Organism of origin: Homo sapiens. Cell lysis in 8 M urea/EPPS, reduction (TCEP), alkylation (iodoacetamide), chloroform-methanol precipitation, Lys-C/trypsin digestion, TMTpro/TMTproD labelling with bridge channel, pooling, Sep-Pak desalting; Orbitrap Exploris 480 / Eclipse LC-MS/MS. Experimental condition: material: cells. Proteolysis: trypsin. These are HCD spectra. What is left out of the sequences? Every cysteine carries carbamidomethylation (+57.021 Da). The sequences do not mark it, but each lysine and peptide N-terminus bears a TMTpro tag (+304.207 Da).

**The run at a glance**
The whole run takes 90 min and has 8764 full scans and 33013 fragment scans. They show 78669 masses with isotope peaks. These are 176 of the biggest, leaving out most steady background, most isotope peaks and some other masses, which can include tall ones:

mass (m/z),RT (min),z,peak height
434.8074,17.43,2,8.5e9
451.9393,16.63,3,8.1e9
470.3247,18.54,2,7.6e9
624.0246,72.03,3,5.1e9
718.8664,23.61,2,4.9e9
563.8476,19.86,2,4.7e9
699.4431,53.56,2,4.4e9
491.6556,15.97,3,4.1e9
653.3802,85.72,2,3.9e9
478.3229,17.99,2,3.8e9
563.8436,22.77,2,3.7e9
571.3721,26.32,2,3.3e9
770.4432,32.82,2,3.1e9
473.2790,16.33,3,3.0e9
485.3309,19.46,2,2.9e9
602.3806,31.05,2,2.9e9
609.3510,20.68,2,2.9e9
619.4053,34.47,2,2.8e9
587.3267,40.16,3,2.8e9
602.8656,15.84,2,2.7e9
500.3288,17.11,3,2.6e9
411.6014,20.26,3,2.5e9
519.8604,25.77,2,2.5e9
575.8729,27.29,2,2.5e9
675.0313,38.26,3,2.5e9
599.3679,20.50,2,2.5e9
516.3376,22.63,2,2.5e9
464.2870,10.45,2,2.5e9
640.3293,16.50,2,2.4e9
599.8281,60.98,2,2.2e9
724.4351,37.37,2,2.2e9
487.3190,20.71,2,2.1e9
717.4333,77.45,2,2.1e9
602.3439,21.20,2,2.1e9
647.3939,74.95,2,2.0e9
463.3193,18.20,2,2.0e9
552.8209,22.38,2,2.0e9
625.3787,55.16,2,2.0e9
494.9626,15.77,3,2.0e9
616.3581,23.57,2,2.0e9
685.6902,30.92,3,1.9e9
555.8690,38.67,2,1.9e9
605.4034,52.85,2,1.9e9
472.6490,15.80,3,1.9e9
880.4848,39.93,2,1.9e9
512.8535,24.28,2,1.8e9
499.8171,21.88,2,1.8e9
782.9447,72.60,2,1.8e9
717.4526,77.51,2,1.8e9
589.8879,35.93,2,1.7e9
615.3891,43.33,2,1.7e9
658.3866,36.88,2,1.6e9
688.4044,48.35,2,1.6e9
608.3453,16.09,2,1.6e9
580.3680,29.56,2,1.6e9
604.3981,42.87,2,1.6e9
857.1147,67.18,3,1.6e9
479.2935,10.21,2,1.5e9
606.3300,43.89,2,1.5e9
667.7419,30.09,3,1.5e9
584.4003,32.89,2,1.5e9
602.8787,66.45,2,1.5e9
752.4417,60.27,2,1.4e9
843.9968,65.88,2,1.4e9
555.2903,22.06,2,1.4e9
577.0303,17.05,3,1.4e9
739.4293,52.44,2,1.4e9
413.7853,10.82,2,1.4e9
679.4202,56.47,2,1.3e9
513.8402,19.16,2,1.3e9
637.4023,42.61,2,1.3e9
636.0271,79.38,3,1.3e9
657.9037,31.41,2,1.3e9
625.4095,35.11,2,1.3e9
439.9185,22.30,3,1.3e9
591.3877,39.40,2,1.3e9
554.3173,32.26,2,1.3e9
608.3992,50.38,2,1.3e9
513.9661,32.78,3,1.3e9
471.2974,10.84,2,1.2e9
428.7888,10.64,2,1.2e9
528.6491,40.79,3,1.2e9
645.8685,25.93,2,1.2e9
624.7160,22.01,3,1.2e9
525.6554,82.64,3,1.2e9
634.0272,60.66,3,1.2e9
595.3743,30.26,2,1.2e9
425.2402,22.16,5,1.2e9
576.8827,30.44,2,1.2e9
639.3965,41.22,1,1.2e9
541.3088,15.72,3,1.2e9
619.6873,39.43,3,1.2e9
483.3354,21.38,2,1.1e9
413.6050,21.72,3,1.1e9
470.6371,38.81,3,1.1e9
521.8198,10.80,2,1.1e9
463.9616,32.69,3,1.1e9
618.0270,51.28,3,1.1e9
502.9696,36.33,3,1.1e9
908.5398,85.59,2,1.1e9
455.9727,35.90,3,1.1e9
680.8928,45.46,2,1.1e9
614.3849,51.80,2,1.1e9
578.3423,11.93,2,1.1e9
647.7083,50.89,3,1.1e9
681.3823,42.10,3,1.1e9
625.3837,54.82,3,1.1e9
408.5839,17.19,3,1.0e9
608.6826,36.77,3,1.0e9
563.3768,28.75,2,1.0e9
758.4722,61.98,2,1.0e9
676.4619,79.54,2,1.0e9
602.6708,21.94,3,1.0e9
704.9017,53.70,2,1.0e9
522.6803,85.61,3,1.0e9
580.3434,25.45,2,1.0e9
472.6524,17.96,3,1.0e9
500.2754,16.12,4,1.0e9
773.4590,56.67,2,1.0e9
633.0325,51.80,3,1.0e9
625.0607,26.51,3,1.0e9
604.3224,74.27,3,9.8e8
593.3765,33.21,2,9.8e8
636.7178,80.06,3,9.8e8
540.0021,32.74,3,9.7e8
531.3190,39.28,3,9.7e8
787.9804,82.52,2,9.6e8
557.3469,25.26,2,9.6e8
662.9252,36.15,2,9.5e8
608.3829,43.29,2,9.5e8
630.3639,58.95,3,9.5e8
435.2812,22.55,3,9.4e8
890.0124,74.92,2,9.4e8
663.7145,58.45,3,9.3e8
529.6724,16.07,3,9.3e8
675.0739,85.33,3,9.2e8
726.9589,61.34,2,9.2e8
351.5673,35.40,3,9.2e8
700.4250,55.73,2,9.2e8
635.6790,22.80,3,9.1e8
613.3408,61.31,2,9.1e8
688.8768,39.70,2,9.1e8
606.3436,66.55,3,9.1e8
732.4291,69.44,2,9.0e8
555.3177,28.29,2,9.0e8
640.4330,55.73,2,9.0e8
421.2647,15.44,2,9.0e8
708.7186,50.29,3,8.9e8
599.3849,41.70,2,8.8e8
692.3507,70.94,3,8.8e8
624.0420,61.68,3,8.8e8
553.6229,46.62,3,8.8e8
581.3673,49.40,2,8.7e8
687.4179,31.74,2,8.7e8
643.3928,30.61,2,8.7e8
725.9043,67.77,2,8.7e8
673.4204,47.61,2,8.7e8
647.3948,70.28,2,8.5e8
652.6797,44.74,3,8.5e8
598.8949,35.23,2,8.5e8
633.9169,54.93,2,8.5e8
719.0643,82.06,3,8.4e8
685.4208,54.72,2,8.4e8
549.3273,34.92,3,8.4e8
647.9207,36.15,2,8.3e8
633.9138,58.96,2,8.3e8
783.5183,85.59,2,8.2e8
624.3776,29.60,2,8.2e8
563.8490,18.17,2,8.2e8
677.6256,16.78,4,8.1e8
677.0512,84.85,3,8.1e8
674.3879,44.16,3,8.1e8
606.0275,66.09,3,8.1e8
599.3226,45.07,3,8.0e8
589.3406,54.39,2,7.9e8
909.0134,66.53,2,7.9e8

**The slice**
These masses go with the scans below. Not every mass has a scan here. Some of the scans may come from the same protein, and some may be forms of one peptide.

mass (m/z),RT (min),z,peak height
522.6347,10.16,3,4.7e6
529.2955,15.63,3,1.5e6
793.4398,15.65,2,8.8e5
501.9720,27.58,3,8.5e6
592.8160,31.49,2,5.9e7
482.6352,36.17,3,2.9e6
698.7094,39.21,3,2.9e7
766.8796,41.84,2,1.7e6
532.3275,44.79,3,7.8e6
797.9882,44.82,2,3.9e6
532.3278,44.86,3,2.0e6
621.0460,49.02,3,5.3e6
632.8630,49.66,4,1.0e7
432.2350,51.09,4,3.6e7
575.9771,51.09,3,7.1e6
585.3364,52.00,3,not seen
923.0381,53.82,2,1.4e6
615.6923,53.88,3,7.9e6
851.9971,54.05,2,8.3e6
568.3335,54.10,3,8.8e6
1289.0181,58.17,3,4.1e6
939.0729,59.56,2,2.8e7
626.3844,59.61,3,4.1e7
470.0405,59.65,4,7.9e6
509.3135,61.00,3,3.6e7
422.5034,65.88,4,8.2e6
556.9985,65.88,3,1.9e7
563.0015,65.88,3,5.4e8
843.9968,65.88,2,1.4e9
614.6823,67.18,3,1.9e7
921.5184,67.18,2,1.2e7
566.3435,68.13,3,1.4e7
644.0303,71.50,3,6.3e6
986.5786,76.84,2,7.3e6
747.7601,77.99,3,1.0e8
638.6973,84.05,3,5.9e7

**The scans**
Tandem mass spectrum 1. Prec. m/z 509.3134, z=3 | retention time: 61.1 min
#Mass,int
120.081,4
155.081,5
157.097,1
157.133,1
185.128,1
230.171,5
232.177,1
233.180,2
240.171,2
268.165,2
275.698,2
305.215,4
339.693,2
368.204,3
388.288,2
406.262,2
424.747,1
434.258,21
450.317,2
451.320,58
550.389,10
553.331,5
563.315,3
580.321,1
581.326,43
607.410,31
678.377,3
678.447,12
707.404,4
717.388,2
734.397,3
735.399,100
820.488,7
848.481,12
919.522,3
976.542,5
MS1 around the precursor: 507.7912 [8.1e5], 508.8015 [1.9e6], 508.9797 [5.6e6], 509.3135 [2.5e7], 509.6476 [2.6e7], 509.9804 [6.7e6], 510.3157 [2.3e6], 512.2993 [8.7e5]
ID: EFPGLAGVK [firm]
Ion assignments: 120.081: F immonium; 155.081: internal PG; 157.097: internal GV; 157.133: internal LA-CO; 185.128: internal LA; 268.165: internal PGL; 275.698: y2++; 305.215: tag ion; 406.262: a1+; 434.258: b1+; 451.320: y1+; 550.389: y2+; 553.331: a2+; 563.315: b2-H2O+; 581.326: b2+; 607.410: y3+; 678.377: b3+; 678.447: y4+; 707.404: a4+; 717.388: b4-H2O+; 735.399: b4+; 820.488: a5+; 848.481: b5+; 919.522: b6+; 976.542: b7+

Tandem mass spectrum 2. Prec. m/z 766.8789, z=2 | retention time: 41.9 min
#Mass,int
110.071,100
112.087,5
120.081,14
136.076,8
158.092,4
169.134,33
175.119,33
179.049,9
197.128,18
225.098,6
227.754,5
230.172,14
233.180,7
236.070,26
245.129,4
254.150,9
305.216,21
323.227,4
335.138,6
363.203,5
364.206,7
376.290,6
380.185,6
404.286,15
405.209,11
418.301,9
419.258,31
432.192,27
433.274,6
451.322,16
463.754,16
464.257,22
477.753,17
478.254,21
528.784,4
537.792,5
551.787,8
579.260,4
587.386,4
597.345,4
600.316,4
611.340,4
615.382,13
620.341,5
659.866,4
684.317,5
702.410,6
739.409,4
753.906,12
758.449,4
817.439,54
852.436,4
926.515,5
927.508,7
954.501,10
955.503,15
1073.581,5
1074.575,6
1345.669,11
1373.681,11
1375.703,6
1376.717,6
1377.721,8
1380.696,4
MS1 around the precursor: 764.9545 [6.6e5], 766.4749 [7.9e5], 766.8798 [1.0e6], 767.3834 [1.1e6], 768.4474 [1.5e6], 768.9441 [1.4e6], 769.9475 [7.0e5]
ID: NPVSDHFPVGC [firm]
Ion assignments: 110.071: H immonium; 120.081: F immonium; 169.134: internal PV-CO; 179.049: y1+; 197.128: internal PV; 236.070: y2+; 245.129: internal FP; 254.150: internal PVG; 305.216: tag ion; 335.138: y3+; 419.258: b1+; 432.192: y4+; 477.753: b6++; 579.260: y5+; 587.386: a3+; 615.382: b3+; 702.410: b4+; 817.439: b5+; 954.501: b6+

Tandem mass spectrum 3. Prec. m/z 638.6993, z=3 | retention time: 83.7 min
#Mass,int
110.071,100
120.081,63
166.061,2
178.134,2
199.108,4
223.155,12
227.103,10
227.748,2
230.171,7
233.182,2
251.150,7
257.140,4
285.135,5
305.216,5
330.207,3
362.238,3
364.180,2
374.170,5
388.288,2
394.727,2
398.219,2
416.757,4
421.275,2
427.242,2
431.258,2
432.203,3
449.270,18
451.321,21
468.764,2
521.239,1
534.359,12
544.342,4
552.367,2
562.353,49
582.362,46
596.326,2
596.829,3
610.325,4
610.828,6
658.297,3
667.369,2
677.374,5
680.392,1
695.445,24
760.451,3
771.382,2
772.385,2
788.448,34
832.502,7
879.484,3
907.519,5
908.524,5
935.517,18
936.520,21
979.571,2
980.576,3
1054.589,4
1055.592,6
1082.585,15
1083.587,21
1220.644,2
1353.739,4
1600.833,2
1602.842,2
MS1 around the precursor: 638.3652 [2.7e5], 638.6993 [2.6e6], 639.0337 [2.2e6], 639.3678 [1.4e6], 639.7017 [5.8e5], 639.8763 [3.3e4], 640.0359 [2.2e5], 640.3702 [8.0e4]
ID: GSIPEFFHIMK [firm]
Ion assignments: 110.071: H immonium; 120.081: F immonium; 199.108: internal PE-CO; 223.155: internal HI-CO; 227.103: internal PE; 251.150: internal HI; 257.140: internal FH-CO; 285.135: internal FH; 305.216: tag ion; 362.238: b1+; 374.170: internal PEF; 398.219: internal FHI; 416.757: y4++; 421.275: a2+; 431.258: b2-H2O+; 432.203: internal FFH; 449.270: b2+; 451.321: y1+; 521.239: internal PEFF; 534.359: a3+; 544.342: b3-H2O+; 562.353: b3+; 582.362: y2+; 610.325: b8++; 610.828: b8++ isotope; 658.297: internal PEFFH; 695.445: y3+; 760.451: a5+; 771.382: internal PEFFHI; 788.448: b5+; 832.502: y4+; 907.519: a6+; 908.524: a6+ isotope; 935.517: b6+; 936.520: b6+ isotope; 979.571: y5+; 1054.589: a7+; 1082.585: b7+

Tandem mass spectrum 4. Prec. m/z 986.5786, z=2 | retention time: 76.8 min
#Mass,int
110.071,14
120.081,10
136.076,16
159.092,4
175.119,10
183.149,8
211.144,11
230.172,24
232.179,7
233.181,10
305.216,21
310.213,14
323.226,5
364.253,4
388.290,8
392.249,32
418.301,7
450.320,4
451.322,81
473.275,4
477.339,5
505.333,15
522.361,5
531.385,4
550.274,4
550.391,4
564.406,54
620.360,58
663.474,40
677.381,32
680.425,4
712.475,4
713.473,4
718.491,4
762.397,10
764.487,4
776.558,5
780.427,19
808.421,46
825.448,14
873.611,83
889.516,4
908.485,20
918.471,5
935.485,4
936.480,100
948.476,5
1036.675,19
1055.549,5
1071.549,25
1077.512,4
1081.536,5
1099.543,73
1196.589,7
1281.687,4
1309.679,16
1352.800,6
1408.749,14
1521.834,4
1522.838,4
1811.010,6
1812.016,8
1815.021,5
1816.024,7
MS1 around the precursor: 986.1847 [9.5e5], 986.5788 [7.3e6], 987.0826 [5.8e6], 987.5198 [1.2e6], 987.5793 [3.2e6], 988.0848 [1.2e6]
ID: SIDGMQYPIVIK [firm]
Ion assignments: 136.076: Y immonium; 183.149: internal PI-CO; 211.144: internal PI; 305.216: tag ion; 310.213: internal PIV; 364.253: a1+; 392.249: b1+; 451.322: y1+; 473.275: internal YPIV; 477.339: a2+; 505.333: b2+; 564.406: y2+; 620.360: b3+; 663.474: y3+; 677.381: b4+; 776.558: y4+; 780.427: a5+; 808.421: b5+; 873.611: y5+; 908.485: a6+; 918.471: b6-H2O+; 936.480: b6+; 1036.675: y6+; 1071.549: a7+; 1081.536: b7-H2O+; 1099.543: b7+; 1196.589: b8+; 1281.687: a9+; 1309.679: b9+; 1352.800: y9+; 1408.749: b10+; 1521.834: b11+; 1522.838: b11+ isotope

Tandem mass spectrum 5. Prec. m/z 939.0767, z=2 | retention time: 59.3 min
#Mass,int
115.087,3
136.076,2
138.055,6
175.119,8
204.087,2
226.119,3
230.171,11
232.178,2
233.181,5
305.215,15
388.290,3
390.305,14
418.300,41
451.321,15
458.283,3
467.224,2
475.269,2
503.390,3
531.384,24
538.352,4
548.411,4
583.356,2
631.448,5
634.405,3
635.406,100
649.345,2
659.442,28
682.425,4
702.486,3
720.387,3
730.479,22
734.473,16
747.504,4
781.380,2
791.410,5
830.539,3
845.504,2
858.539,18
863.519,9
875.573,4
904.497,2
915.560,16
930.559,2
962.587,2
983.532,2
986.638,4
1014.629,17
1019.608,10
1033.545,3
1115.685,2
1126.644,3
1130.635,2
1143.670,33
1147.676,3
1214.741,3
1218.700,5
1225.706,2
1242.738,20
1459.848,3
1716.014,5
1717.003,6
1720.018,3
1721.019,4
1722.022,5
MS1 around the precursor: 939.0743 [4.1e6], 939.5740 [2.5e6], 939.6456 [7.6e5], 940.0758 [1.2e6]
ID: LLQAQGVEVPSK [firm]
Ion assignments: 305.215: tag ion; 390.305: a1+; 418.300: b1+; 451.321: y1+; 503.390: a2+; 531.384: b2+; 538.352: y2+; 631.448: a3+; 635.406: y3+; 659.442: b3+; 702.486: a4+; 730.479: b4+; 734.473: y4+; 830.539: a5+; 845.504: y5-H2O+; 858.539: b5+; 863.519: y5+; 915.560: b6+; 930.559: parent-NH3++; 962.587: y6+; 986.638: a7+; 1014.629: b7+; 1019.608: y7+; 1126.644: b8-NH3+; 1130.635: y8-NH3+; 1143.670: b8+; 1147.676: y8+; 1214.741: a9+; 1218.700: y9+; 1225.706: b9-NH3+; 1242.738: b9+; 1459.848: y11+

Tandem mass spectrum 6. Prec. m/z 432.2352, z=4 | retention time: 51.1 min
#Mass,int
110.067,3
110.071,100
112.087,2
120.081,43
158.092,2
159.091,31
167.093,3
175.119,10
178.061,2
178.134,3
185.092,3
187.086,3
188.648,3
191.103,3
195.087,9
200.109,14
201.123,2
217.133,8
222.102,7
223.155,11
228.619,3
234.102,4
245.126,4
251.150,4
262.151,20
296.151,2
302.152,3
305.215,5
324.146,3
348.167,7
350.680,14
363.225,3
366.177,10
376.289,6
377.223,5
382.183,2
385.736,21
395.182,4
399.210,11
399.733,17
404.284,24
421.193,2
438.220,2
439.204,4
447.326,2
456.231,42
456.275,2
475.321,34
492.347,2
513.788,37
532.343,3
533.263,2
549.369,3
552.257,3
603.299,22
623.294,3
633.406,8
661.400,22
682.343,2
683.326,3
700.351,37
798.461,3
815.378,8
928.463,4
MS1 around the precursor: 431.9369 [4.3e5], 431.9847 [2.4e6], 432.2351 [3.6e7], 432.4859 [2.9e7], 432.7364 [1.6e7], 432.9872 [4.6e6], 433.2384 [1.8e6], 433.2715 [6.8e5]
ID: VAWHIDPFGHSR [firm]
Ion assignments: 110.071: H immonium; 112.087: R-NH3 immonium; 120.081: F immonium; 158.092: y1-NH3+; 159.091: W immonium; 167.093: internal GH-CO; 175.119: y1+; 191.103: y3-H2O++; 195.087: internal GH; 200.109: y3++; 223.155: internal HI-CO; 228.619: y4++; 245.126: y2-NH3+; 251.150: internal HI; 262.151: y2+; 296.151: internal WH-CO; 302.152: y5++; 305.215: tag ion; 324.146: internal WH; 350.680: y6++; 366.177: internal HID; 376.289: a1+; 382.183: y3-NH3+; 395.182: internal AWH; 399.210: y3+; 399.733: b4++; 404.284: b1+; 438.220: y4-H2O+; 439.204: y4-NH3+; 447.326: a2+; 456.231: y4+; 456.275: b5++; 475.321: b2+; 513.788: b6++; 533.263: y9++; 552.257: internal WHID; 603.299: y5+; 633.406: a3+; 661.400: b3+; 682.343: y6-H2O+; 683.326: y6-NH3+; 700.351: y6+; 798.461: b4+; 815.378: y7+; 928.463: y8+

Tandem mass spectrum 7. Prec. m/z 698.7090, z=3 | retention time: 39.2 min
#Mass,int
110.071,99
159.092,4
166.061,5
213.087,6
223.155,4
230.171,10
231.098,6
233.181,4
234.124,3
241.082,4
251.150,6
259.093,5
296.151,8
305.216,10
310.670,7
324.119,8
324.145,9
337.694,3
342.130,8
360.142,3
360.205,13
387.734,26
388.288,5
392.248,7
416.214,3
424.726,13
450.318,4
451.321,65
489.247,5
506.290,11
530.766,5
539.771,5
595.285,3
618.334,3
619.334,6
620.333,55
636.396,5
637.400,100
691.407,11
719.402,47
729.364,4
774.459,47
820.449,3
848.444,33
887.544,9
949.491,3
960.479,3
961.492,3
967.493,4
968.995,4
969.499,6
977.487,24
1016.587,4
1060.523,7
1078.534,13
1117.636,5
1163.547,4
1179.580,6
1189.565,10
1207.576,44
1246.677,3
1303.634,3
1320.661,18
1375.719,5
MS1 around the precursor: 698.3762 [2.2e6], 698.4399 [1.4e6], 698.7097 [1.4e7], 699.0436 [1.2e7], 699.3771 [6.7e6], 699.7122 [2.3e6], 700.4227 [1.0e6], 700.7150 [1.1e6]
ID: SNNVEETEIHWK [firm]
Ion assignments: 110.071: H immonium; 159.092: W immonium; 213.087: internal ET-H2O; 223.155: internal IH-CO; 231.098: internal ET; 241.082: internal EE-H2O; 251.150: internal IH; 259.093: internal EE; 296.151: internal HW-CO; 305.216: tag ion; 324.145: internal HW; 342.130: internal EET-H2O; 360.142: internal EET; 387.734: y3++; 392.248: b1+; 451.321: y1+; 506.290: b2+; 620.333: b3+; 637.400: y2+; 691.407: a4+; 719.402: b4+; 729.364: b10++; 774.459: y3+; 820.449: a5+; 848.444: b5+; 887.544: y4+; 949.491: a6+; 977.487: b6+; 1016.587: y5+; 1060.523: b7-H2O+; 1078.534: b7+; 1117.636: y6+; 1179.580: a8+; 1189.565: b8-H2O+; 1207.576: b8+; 1246.677: y7+; 1303.634: b9-NH3+; 1320.661: b9+; 1375.719: y8+

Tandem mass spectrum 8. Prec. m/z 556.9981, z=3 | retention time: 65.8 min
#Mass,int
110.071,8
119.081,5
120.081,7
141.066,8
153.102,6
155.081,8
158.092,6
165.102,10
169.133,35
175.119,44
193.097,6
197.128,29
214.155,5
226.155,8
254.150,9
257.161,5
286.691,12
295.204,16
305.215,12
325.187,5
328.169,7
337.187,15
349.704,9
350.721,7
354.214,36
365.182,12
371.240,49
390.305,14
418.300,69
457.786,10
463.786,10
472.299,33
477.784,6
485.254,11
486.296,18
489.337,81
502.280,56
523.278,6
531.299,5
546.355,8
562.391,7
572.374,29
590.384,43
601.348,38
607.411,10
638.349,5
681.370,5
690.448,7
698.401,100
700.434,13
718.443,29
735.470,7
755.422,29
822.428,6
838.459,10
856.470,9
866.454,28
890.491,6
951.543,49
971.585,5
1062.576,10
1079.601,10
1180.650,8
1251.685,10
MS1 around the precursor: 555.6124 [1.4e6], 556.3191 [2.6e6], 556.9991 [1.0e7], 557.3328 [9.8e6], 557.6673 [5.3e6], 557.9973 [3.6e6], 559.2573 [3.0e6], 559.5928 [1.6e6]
ID: LATQLT[Dehydrated]GPVMPVR [fair]
Ion assignments: 141.066: internal T[Dehydrated]G; 155.081: internal GP; 158.092: y1-NH3+; 169.133: internal LT[Dehydrated]-CO; 175.119: y1+; 197.128: internal LT[Dehydrated]; 254.150: internal LT[Dehydrated]G; 257.161: y2-NH3+; 305.215: tag ion; 325.187: internal QLT[Dehydrated]; 328.169: internal PVM; 337.187: internal T[Dehydrated]GPV; 349.704: y6++; 354.214: y3-NH3+; 371.240: y3+; 390.305: a1+; 418.300: b1+; 485.254: y4-NH3+; 489.337: b2+; 502.280: y4+; 531.299: y10-H2O++; 562.391: a3+; 572.374: b3-H2O+; 590.384: b3+; 601.348: y5+; 681.370: y6-NH3+; 690.448: a4+; 698.401: y6+; 700.434: b4-H2O+; 718.443: b4+; 755.422: y7+; 838.459: y8+; 951.543: y9+; 971.585: b7+; 1062.576: y10-NH3+; 1079.601: y10+; 1180.650: y11+; 1251.685: y12+

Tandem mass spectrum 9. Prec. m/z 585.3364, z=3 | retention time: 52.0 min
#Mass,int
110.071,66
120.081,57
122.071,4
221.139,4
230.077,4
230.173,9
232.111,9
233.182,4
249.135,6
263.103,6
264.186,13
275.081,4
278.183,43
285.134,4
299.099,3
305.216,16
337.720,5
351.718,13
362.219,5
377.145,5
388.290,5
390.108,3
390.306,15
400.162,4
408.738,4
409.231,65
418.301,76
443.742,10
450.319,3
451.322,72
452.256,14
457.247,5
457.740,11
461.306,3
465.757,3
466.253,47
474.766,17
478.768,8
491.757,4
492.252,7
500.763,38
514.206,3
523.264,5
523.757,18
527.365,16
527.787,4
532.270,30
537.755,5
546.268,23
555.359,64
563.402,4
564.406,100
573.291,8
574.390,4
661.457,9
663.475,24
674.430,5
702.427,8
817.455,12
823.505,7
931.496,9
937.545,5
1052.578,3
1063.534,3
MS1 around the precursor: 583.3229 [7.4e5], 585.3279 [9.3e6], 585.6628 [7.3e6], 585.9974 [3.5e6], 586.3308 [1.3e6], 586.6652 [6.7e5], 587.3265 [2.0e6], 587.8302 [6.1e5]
ID: LHFDNCVLK [firm]
Ion assignments: 110.071: H immonium; 120.081: F immonium; 230.077: internal DN; 263.103: internal FD; 275.081: internal NC; 278.183: b2++; 285.134: internal HF; 305.216: tag ion; 351.718: b3++; 377.145: internal FDN; 390.108: internal DNC; 390.306: a1+; 400.162: internal HFD; 409.231: b4++; 418.301: b1+; 451.322: y1+; 457.247: b5-H2O++; 457.740: b5-NH3++; 466.253: b5++; 514.206: internal HFDN; 527.365: a2+; 537.755: b6-NH3++; 546.268: b6++; 555.359: b2+; 564.406: y2+; 663.475: y3+; 674.430: a3+; 702.427: b3+; 817.455: b4+; 823.505: y4+; 931.496: b5+; 937.545: y5+; 1052.578: y6+

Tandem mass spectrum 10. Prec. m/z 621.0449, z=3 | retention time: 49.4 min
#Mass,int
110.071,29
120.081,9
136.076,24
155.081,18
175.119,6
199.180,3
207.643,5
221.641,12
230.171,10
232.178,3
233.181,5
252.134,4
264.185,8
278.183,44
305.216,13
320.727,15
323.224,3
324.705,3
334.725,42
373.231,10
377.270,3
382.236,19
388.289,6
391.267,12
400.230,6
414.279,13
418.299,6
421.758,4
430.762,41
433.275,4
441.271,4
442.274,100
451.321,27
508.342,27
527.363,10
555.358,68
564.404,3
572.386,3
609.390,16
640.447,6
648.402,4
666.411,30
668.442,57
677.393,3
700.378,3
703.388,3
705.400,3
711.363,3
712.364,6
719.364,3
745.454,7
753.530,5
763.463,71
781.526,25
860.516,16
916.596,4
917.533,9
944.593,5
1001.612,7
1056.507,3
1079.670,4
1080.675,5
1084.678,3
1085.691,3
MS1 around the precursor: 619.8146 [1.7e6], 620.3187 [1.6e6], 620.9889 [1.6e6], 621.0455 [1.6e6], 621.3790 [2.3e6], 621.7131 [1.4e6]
ID: HILLYGPPGTGK [tentative] or HLLLYGPPGTGK [tentative]
Mass alone cannot separate the I and L versions.
Ion assignments, taking the likeliest candidate: 110.071: H immonium; 136.076: Y immonium; 155.081: internal GP; 221.641: b1++; 252.134: internal GPP; 278.183: b2++; 305.216: tag ion; 324.705: y4-H2O++; 334.725: b3++; 373.231: y5-H2O++; 382.236: y5++; 391.267: b4++; 414.279: a1+; 421.758: y6-H2O++; 430.762: y6++; 442.274: b1+; 451.321: y1+; 508.342: y2+; 527.363: a2+; 555.358: b2+; 609.390: y3+; 640.447: a3+; 648.402: y4-H2O+; 666.411: y4+; 668.442: b3+; 677.393: b10++; 745.454: y5-H2O+; 753.530: a4+; 763.463: y5+; 781.526: b4+; 860.516: y6+; 916.596: a5+; 917.533: y7+; 944.593: b5+; 1001.612: b6+

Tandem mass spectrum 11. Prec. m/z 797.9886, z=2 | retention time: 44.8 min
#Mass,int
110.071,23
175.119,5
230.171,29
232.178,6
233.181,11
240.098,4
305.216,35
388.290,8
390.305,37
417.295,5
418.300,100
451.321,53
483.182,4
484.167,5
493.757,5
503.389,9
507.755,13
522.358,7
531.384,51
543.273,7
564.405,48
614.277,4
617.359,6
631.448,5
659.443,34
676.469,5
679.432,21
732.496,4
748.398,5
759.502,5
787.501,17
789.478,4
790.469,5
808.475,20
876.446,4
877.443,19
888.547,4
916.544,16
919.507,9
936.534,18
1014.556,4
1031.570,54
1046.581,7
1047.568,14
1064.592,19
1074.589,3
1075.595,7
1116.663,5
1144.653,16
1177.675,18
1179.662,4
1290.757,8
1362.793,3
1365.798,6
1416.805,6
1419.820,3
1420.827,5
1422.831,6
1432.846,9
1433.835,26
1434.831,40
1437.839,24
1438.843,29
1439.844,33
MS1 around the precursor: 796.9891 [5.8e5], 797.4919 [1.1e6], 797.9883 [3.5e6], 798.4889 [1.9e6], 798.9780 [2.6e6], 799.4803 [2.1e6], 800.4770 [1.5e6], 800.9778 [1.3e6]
ID: LIQQEDIK [firm]
Ion assignments: 305.216: tag ion; 390.305: a1+; 418.300: b1+; 451.321: y1+; 503.389: a2+; 531.384: b2+; 564.405: y2+; 631.448: a3+; 659.443: b3+; 679.432: y3+; 759.502: a4+; 787.501: b4+; 789.478: parent-NH3++; 790.469: y4-H2O+; 808.475: y4+; 888.547: a5+; 916.544: b5+; 919.507: y5-NH3+; 936.534: y5+; 1031.570: b6+; 1046.581: y6-H2O+; 1047.568: y6-NH3+; 1064.592: y6+; 1116.663: a7+; 1144.653: b7+; 1177.675: y7+

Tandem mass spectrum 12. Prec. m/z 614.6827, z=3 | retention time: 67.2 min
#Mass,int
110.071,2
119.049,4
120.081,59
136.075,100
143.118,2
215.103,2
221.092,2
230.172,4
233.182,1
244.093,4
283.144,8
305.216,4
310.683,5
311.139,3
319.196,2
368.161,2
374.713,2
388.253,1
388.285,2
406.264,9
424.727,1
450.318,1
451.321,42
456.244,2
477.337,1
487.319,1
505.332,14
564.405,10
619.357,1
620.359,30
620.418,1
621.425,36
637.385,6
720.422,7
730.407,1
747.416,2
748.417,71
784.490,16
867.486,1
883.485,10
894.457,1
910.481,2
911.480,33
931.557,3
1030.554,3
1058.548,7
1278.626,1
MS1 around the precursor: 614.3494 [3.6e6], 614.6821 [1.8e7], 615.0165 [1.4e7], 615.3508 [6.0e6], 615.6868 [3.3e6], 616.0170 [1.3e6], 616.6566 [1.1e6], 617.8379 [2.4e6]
ID: TVDQYFYGIK [firm]
Ion assignments: 120.081: F immonium; 136.075: Y immonium; 215.103: internal VD; 221.092: internal YG; 244.093: internal DQ; 283.144: internal YF-CO; 305.216: tag ion; 311.139: internal YF; 368.161: internal FYG; 406.264: b1+; 451.321: y1+; 477.337: a2+; 487.319: b2-H2O+; 505.332: b2+; 564.405: y2+; 620.359: b3+; 621.425: y3+; 720.422: a4+; 730.407: b4-H2O+; 748.417: b4+; 784.490: y4+; 883.485: a5+; 894.457: b5-NH3+; 911.480: b5+; 931.557: y5+; 1030.554: a6+; 1058.548: b6+; 1278.626: b8+

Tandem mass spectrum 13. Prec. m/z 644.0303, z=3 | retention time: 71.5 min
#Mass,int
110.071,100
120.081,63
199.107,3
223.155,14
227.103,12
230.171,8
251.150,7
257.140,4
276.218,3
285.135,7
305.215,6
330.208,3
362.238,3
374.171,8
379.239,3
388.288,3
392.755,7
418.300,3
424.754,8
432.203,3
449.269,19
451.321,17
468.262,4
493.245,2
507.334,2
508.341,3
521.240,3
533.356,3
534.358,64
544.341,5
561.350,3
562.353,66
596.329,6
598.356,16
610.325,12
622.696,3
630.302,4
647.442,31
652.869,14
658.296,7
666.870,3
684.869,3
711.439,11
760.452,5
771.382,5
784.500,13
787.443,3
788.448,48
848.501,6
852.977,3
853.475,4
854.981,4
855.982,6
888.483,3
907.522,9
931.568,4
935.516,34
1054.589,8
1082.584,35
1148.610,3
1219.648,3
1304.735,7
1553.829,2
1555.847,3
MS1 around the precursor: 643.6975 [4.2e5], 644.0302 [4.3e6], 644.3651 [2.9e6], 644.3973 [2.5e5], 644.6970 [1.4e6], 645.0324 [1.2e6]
Against scan 3, the neutral mass is about 15.99 Da heavier. Recurring here: that scan's b1+, b2+, b3+, b5+, b6+, b7+, b8++ and y1+. Moved by the same mass, divided by the ion's charge: scan 3's y2+ to 598.356, y3+ to 711.439, y4+ to 848.501, y4++ to 424.754.
ID: GSIPEFFHIM[Oxidation]K [firm]
Ion assignments: 110.071: H immonium; 120.081: F immonium; 199.107: internal PE-CO; 223.155: internal HI-CO; 227.103: internal PE; 251.150: internal HI; 257.140: internal FH-CO; 285.135: internal FH; 305.215: tag ion; 362.238: b1+; 374.171: internal PEF; 392.755: y4-CH4SO++; 424.754: y4++; 432.203: internal FFH; 449.269: b2+; 451.321: y1+; 521.240: internal PEFF; 534.358: a3+; 544.341: b3-H2O+; 562.353: b3+; 598.356: y2+; 610.325: b8++; 622.696: parent-CH4SO+++; 647.442: y3-CH4SO+; 652.869: y8-CH4SO++; 658.296: internal PEFFH; 666.870: b9++; 684.869: y8++; 711.439: y3+; 760.452: a5+; 771.382: internal PEFFHI; 784.500: y4-CH4SO+; 788.448: b5+; 848.501: y4+; 907.522: a6+; 931.568: y5-CH4SO+; 935.516: b6+; 1054.589: a7+; 1082.584: b7+; 1219.648: b8+; 1304.735: y8-CH4SO+

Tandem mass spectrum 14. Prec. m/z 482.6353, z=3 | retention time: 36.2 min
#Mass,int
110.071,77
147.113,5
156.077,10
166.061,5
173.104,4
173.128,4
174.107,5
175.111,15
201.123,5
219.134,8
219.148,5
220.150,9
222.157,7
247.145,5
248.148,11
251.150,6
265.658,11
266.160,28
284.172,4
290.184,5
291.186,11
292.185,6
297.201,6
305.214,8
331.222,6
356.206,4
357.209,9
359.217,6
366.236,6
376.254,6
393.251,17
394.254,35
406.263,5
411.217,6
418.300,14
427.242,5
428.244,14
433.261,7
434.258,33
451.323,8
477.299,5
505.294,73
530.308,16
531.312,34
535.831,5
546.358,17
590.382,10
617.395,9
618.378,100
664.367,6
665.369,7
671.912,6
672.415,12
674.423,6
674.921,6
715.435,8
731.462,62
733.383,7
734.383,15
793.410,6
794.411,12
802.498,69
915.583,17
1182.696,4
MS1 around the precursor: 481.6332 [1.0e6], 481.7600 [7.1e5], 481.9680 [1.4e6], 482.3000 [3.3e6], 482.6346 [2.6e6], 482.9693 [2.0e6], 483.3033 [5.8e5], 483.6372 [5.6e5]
ID: EALLTYK [good]
Ion assignments: 305.214: tag ion; 406.263: a1+; 434.258: b1+; 451.323: y1+; 477.299: a2+; 505.294: b2+; 590.382: a3+; 618.378: b3+; 715.435: y3+; 731.462: b4+

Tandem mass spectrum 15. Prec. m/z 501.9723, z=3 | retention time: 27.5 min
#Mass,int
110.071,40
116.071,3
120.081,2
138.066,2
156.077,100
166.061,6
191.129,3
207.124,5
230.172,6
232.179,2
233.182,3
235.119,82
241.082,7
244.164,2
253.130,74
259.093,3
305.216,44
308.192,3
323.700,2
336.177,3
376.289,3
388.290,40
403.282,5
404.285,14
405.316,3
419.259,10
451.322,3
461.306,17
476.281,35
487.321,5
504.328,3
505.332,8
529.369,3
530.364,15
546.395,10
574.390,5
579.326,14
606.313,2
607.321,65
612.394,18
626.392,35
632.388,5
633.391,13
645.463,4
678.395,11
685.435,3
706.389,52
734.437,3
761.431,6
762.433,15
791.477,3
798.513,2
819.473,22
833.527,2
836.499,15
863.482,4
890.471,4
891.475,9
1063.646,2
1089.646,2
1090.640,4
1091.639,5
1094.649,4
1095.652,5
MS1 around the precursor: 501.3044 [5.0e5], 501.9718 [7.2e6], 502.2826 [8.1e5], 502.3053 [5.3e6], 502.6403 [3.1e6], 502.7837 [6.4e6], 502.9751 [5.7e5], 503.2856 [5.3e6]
ID: NGMVLKPH [firm]
Ion assignments: 110.071: H immonium; 138.066: y1-H2O+; 156.077: y1+; 235.119: y2-H2O+; 253.130: y2+; 305.216: tag ion; 419.259: b1+; 476.281: b2+; 530.364: internal KP; 546.395: internal LK; 579.326: a3+; 607.321: b3+; 626.392: b6++; 645.463: internal VLK; 678.395: a4+; 685.435: y3+; 706.389: b4+; 791.477: a5+; 798.513: y4+; 819.473: b5+

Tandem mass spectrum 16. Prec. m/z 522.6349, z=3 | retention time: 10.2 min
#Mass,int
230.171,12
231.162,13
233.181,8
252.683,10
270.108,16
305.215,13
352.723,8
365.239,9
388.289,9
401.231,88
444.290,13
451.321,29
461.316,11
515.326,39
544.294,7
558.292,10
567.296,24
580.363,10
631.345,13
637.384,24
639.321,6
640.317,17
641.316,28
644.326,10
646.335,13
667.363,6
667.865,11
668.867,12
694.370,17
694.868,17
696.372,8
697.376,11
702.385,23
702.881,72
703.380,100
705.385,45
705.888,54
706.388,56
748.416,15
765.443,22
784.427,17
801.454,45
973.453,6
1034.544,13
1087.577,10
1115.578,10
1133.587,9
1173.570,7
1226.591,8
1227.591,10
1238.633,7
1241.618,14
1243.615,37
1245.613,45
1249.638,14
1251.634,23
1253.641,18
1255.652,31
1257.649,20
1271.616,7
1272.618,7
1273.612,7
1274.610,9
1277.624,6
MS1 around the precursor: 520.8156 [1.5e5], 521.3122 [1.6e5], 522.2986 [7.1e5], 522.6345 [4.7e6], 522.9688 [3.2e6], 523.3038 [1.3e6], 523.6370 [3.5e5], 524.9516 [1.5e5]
ID: RAPGDQGEK [firm]
Ion assignments: 231.162: b1++; 270.108: internal PGD; 305.215: tag ion; 401.231: b5++; 451.321: y1+; 461.316: b1+; 515.326: b2-NH3+; 544.294: y8-H2O++; 558.292: b8++; 580.363: y2+; 637.384: y3+; 748.416: y4-NH3+; 765.443: y4+; 784.427: b5-NH3+; 801.454: b5+; 1034.544: y7+; 1087.577: y8-H2O+; 1115.578: b8+

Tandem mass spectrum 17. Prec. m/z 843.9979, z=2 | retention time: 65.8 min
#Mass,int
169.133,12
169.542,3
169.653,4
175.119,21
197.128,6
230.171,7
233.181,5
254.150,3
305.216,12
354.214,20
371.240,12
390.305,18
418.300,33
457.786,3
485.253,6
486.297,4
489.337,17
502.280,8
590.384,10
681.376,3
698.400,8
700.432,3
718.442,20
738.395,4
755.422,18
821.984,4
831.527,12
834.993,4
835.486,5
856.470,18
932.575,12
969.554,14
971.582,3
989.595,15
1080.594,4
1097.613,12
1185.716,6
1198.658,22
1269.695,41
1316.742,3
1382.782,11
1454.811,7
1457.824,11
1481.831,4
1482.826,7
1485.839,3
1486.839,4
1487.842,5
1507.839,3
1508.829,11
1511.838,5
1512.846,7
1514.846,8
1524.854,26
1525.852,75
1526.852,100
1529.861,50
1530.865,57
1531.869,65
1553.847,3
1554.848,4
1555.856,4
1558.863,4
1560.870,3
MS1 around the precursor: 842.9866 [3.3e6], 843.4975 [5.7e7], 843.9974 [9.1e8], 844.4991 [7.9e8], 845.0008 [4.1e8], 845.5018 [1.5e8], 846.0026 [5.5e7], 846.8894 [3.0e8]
ID: LATQLTGPVMPVR [firm]
Ion assignments: 169.133: internal PV-CO; 175.119: y1+; 197.128: internal PV; 254.150: internal GPV; 305.216: tag ion; 354.214: y3-NH3+; 371.240: y3+; 390.305: a1+; 418.300: b1+; 485.253: y4-NH3+; 489.337: b2+; 502.280: y4+; 590.384: b3+; 681.376: y6-NH3+; 698.400: y6+; 700.432: b4-H2O+; 718.442: b4+; 738.395: y7-NH3+; 755.422: y7+; 831.527: b5+; 834.993: parent-H2O++; 835.486: parent-NH3++; 856.470: y8+; 932.575: b6+; 969.554: y9+; 971.582: b7-H2O+; 989.595: b7+; 1080.594: y10-NH3+; 1097.613: y10+; 1185.716: b9+; 1198.658: y11+; 1269.695: y12+

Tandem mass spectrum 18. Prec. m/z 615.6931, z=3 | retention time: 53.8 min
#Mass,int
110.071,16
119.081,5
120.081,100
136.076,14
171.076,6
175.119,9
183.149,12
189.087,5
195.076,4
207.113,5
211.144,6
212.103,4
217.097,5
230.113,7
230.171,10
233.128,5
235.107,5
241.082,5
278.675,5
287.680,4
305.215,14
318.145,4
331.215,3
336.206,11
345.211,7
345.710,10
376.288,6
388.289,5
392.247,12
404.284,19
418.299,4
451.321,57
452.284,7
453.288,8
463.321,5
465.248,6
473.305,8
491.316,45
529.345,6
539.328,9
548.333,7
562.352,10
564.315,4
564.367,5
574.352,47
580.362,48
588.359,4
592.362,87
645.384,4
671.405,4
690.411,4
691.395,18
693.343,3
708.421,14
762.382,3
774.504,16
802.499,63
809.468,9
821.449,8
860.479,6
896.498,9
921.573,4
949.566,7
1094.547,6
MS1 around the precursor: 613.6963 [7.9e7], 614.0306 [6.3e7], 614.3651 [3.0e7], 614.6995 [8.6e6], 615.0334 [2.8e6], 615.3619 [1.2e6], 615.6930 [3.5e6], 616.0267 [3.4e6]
ID: VSTPIFSTQEK [firm]
Ion assignments: 120.081: F immonium; 171.076: internal ST-H2O; 183.149: internal PI-CO; 189.087: internal ST; 207.113: internal FS-CO; 211.144: internal PI; 212.103: internal TQ-H2O; 217.097: internal FS-H2O; 230.113: internal TQ; 235.107: internal FS; 305.215: tag ion; 345.710: y3-H2O++; 376.288: a1+; 404.284: b1+; 451.321: y1+; 463.321: a2+; 473.305: b2-H2O+; 491.316: b2+; 562.352: y2-H2O+; 564.367: a3+; 574.352: b3-H2O+; 580.362: y2+; 592.362: b3+; 671.405: b4-H2O+; 690.411: y3-H2O+; 691.395: y3-NH3+; 708.421: y3+; 774.504: a5+; 802.499: b5+; 809.468: y4+; 896.498: y5+; 921.573: a6+; 949.566: b6+

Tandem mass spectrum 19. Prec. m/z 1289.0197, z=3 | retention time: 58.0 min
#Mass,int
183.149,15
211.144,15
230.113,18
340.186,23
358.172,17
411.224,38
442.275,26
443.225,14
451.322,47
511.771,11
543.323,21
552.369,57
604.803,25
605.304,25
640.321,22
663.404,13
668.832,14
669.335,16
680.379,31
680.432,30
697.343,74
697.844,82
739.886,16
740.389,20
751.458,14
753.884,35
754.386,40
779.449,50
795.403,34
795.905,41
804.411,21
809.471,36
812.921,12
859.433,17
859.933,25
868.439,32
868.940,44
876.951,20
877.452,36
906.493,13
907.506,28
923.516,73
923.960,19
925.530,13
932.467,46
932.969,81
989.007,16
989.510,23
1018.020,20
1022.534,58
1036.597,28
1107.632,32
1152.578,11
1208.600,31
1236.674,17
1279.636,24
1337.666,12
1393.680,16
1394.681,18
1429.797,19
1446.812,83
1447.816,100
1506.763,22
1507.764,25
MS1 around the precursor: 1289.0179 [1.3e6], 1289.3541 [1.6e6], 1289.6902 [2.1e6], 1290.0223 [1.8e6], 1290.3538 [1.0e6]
ID: HTHVQDGEAGGITQQIGATNVPLEAINEQTK [firm]
Ion assignments: 183.149: internal PL-CO; 211.144: internal PL; 230.113: internal TQ; 340.186: internal PLE; 358.172: internal TQQ; 411.224: internal PLEA; 442.275: b1+; 451.322: y1+; 511.771: b6++; 543.323: b2+; 552.369: y2+; 604.803: b8++; 605.304: b8++ isotope; 640.321: b9++; 663.404: y3-NH3+; 668.832: b10++; 669.335: b10++ isotope; 680.379: b3+; 680.432: y3+; 697.343: b11++; 697.844: b11++ isotope; 751.458: a4+; 753.884: b12++; 754.386: b12++ isotope; 779.449: b4+; 795.403: b13-H2O++; 795.905: b13-H2O++ isotope; 804.411: b13++; 809.471: y4+; 859.433: b14-H2O++; 859.933: b14-NH3++; 868.439: b14++; 868.940: b14++ isotope; 906.493: y5-NH3+; 907.506: b5+; 923.516: y5+; 923.960: b15-NH3++; 932.467: b15++; 932.969: b15++ isotope; 989.007: b16++; 989.510: b16++ isotope; 1022.534: b6+; 1036.597: y6+; 1107.632: y7+; 1208.600: b8+; 1236.674: y8+; 1279.636: b9+; 1393.680: b11+; 1394.681: b11+ isotope; 1429.797: y10-NH3+; 1446.812: y10+; 1447.816: y10+ isotope; 1506.763: b12+; 1507.764: b12+ isotope

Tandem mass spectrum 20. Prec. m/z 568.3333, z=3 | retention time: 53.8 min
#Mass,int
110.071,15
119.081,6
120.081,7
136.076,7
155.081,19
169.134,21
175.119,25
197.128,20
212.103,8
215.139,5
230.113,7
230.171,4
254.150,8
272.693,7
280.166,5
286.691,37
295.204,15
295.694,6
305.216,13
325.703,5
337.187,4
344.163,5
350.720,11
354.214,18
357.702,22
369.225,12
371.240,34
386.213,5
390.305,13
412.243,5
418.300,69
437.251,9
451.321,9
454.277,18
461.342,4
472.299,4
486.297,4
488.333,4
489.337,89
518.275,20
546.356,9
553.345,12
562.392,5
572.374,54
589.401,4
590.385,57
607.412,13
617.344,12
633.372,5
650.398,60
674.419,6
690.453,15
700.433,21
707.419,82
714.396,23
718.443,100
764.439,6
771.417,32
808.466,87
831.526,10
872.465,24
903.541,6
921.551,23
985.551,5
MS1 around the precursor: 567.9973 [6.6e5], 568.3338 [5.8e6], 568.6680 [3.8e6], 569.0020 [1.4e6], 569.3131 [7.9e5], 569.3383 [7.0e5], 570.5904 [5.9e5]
Compared with scan 17, the neutral mass is about 16.00 Da heavier. Recurring here: scan 17's b1+, b2+, b3+, b4+, b5+, y1+ and y3+. Shifted by that mass: scan 17's y4+ to 518.275, y6+ to 714.396, y7+ to 771.417, y8+ to 872.465, y9+ to 985.551.
ID: LATQLTGPVM[Oxidation]PVR [firm]
Ion assignments: 155.081: internal GP; 169.134: internal PV-CO; 175.119: y1+; 197.128: internal PV; 212.103: internal TQ-H2O; 215.139: internal LT; 230.113: internal TQ; 254.150: internal GPV; 305.216: tag ion; 325.703: y6-CH4SO++; 344.163: internal PVM[Oxidation]; 354.214: y3-NH3+; 357.702: y6++; 371.240: y3+; 386.213: y7++; 390.305: a1+; 418.300: b1+; 454.277: y4-CH4SO+; 461.342: a2+; 489.337: b2+; 518.275: y4+; 553.345: y5-CH4SO+; 562.392: a3+; 572.374: b3-H2O+; 590.385: b3+; 617.344: y5+; 650.398: y6-CH4SO+; 700.433: b4-H2O+; 707.419: y7-CH4SO+; 714.396: y6+; 718.443: b4+; 771.417: y7+; 808.466: y8-CH4SO+; 831.526: b5+; 872.465: y8+; 921.551: y9-CH4SO+; 985.551: y9+

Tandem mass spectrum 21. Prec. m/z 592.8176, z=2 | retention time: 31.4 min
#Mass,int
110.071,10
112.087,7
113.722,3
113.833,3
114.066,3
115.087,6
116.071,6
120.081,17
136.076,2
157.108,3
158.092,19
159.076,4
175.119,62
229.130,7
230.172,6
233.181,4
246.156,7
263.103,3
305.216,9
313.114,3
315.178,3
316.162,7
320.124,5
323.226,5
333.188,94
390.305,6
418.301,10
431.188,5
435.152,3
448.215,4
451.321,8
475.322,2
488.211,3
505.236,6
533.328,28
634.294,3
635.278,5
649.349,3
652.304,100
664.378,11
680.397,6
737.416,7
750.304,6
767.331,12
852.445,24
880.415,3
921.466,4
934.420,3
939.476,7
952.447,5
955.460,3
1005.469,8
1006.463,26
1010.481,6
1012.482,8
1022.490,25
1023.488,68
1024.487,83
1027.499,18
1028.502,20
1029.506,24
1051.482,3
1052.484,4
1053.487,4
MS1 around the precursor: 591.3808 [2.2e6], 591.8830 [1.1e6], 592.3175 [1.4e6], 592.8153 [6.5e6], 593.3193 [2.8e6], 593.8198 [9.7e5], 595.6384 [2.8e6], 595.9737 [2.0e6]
ID: IDFGDSAR [firm]
Ion assignments: 112.087: R-NH3 immonium; 120.081: F immonium; 157.108: y1-H2O+; 158.092: y1-NH3+; 159.076: internal SA; 175.119: y1+; 229.130: y2-NH3+; 246.156: y2+; 263.103: internal DF; 305.216: tag ion; 315.178: y3-H2O+; 316.162: y3-NH3+; 320.124: internal DFG; 333.188: y3+; 390.305: a1+; 418.301: b1+; 431.188: y4-NH3+; 435.152: internal DFGD; 448.215: y4+; 488.211: y5-NH3+; 505.236: y5+; 533.328: b2+; 634.294: y6-H2O+; 635.278: y6-NH3+; 652.304: y6+; 680.397: b3+; 737.416: b4+; 750.304: y7-NH3+; 767.331: y7+; 852.445: b5+; 921.466: b6-H2O+; 939.476: b6+

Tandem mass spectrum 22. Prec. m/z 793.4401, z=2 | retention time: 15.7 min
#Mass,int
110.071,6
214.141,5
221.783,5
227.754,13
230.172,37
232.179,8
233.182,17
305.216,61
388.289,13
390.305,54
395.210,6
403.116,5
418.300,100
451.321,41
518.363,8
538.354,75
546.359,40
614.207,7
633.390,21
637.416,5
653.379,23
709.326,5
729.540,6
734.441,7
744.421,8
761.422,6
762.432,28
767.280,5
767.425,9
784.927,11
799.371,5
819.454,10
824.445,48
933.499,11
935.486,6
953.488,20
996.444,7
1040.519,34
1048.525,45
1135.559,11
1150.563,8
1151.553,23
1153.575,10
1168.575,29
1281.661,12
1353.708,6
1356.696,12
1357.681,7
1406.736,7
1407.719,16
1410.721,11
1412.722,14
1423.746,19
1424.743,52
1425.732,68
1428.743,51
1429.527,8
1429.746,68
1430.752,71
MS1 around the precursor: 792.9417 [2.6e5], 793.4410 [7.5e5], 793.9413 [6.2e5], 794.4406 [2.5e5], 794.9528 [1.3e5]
ID: IQSEGNDSK [firm]
Ion assignments: 305.216: tag ion; 390.305: a1+; 418.300: b1+; 451.321: y1+; 518.363: a2+; 538.354: y2+; 546.359: b2+; 633.390: b3+; 653.379: y3+; 734.441: a4+; 744.421: b4-H2O+; 762.432: b4+; 767.425: y4+; 784.927: parent-NH3++; 819.454: b5+; 824.445: y5+; 933.499: b6+; 953.488: y6+; 1040.519: y7+; 1048.525: b7+; 1135.559: b8+; 1150.563: y8-H2O+; 1151.553: y8-NH3+; 1168.575: y8+

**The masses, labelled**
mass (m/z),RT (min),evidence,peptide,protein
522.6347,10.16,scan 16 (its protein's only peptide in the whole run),RAPGDQGEK,MCAM (rests on one peptide)
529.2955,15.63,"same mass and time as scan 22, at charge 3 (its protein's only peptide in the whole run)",IQSEGNDSK,CCDC82 (rests on one peptide)
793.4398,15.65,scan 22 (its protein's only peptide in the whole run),IQSEGNDSK,CCDC82 (rests on one peptide)
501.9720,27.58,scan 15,NGMVLKPH,RPL13
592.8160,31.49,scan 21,IDFGDSAR,GNAI1
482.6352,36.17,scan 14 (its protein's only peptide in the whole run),EALLTYK,CPA6 (rests on one peptide)
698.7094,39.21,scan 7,SNNVEETEIHWK,TASOR
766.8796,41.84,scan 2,NPVSDHFPVGC,EMG1
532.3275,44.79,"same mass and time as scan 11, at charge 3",LIQQEDIK,L2HGDH
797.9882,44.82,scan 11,LIQQEDIK,L2HGDH
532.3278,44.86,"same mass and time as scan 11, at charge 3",LIQQEDIK,L2HGDH
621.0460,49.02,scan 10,HILLYGPPGTGK (I or L uncertain),ATAD3B (or a close relative)
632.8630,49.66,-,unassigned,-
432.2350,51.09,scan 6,VAWHIDPFGHSR,MAN2B1
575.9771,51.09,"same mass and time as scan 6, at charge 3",VAWHIDPFGHSR,MAN2B1
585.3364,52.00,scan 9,LHFDNCVLK,ATAD3B
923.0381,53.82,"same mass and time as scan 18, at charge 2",VSTPIFSTQEK,TASOR
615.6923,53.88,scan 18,VSTPIFSTQEK,TASOR
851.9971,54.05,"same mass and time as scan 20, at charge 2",LATQLTGPVM[Oxidation]PVR,RPL13
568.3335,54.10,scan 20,LATQLTGPVM[Oxidation]PVR,RPL13
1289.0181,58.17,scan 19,HTHVQDGEAGGITQQIGATNVPLEAINEQTK,EIF5B
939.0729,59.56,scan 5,LLQAQGVEVPSK,EIF5B
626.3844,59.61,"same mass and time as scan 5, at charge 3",LLQAQGVEVPSK,EIF5B
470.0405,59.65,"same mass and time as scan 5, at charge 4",LLQAQGVEVPSK,EIF5B
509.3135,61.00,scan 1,EFPGLAGVK,TXNDC5
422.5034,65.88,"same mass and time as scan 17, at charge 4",LATQLTGPVMPVR,RPL13
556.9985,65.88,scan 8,LATQLT[Dehydrated]GPVMPVR (uncertain),"RPL13, if the peptide is right"
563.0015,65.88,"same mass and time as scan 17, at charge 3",LATQLTGPVMPVR,RPL13
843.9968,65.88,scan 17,LATQLTGPVMPVR,RPL13
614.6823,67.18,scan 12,TVDQYFYGIK,MAN2B1
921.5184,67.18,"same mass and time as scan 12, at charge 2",TVDQYFYGIK,MAN2B1
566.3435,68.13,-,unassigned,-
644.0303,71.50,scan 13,GSIPEFFHIM[Oxidation]K,AASDHPPT
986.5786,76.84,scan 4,SIDGMQYPIVIK,L2HGDH
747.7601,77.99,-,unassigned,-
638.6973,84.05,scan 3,GSIPEFFHIMK,AASDHPPT

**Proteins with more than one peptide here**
- Scans 4 and 11: 2 peptides of L-2-hydroxyglutarate dehydrogenase, mitochondrial (L2HGDH, Q9H9P8). These scans cover residues 166-173 and 232-243 of its 463 residues.
- Scans 5 and 19: 2 peptides of Eukaryotic translation initiation factor 5B (EIF5B, O60841). These scans cover residues 425-436 and 653-683 of its 1220 residues.
- Scans 6 and 12: 2 peptides of Lysosomal alpha-mannosidase (MAN2B1, O00754). These scans cover residues 80-89 and 191-202 of its 1011 residues.
- Scans 7 and 18: 2 peptides of Protein TASOR (TASOR, Q9UK61). These scans cover residues 905-916 and 1047-1057 of its 1670 residues.
- Scans 9 and 10: 2 peptides of ATPase family AAA domain-containing protein 3B (ATAD3B, Q5T9A4). These scans cover residues 347-358 and 487-495 of its 648 residues. 1 of the peptides could also come from a close relative.
- Scans 15, 17 and 20: 2 peptides of Large ribosomal subunit protein eL13 (RPL13, P26373). These scans cover residues 6-13 and 146-158 of its 211 residues. Scan 8 may belong here too.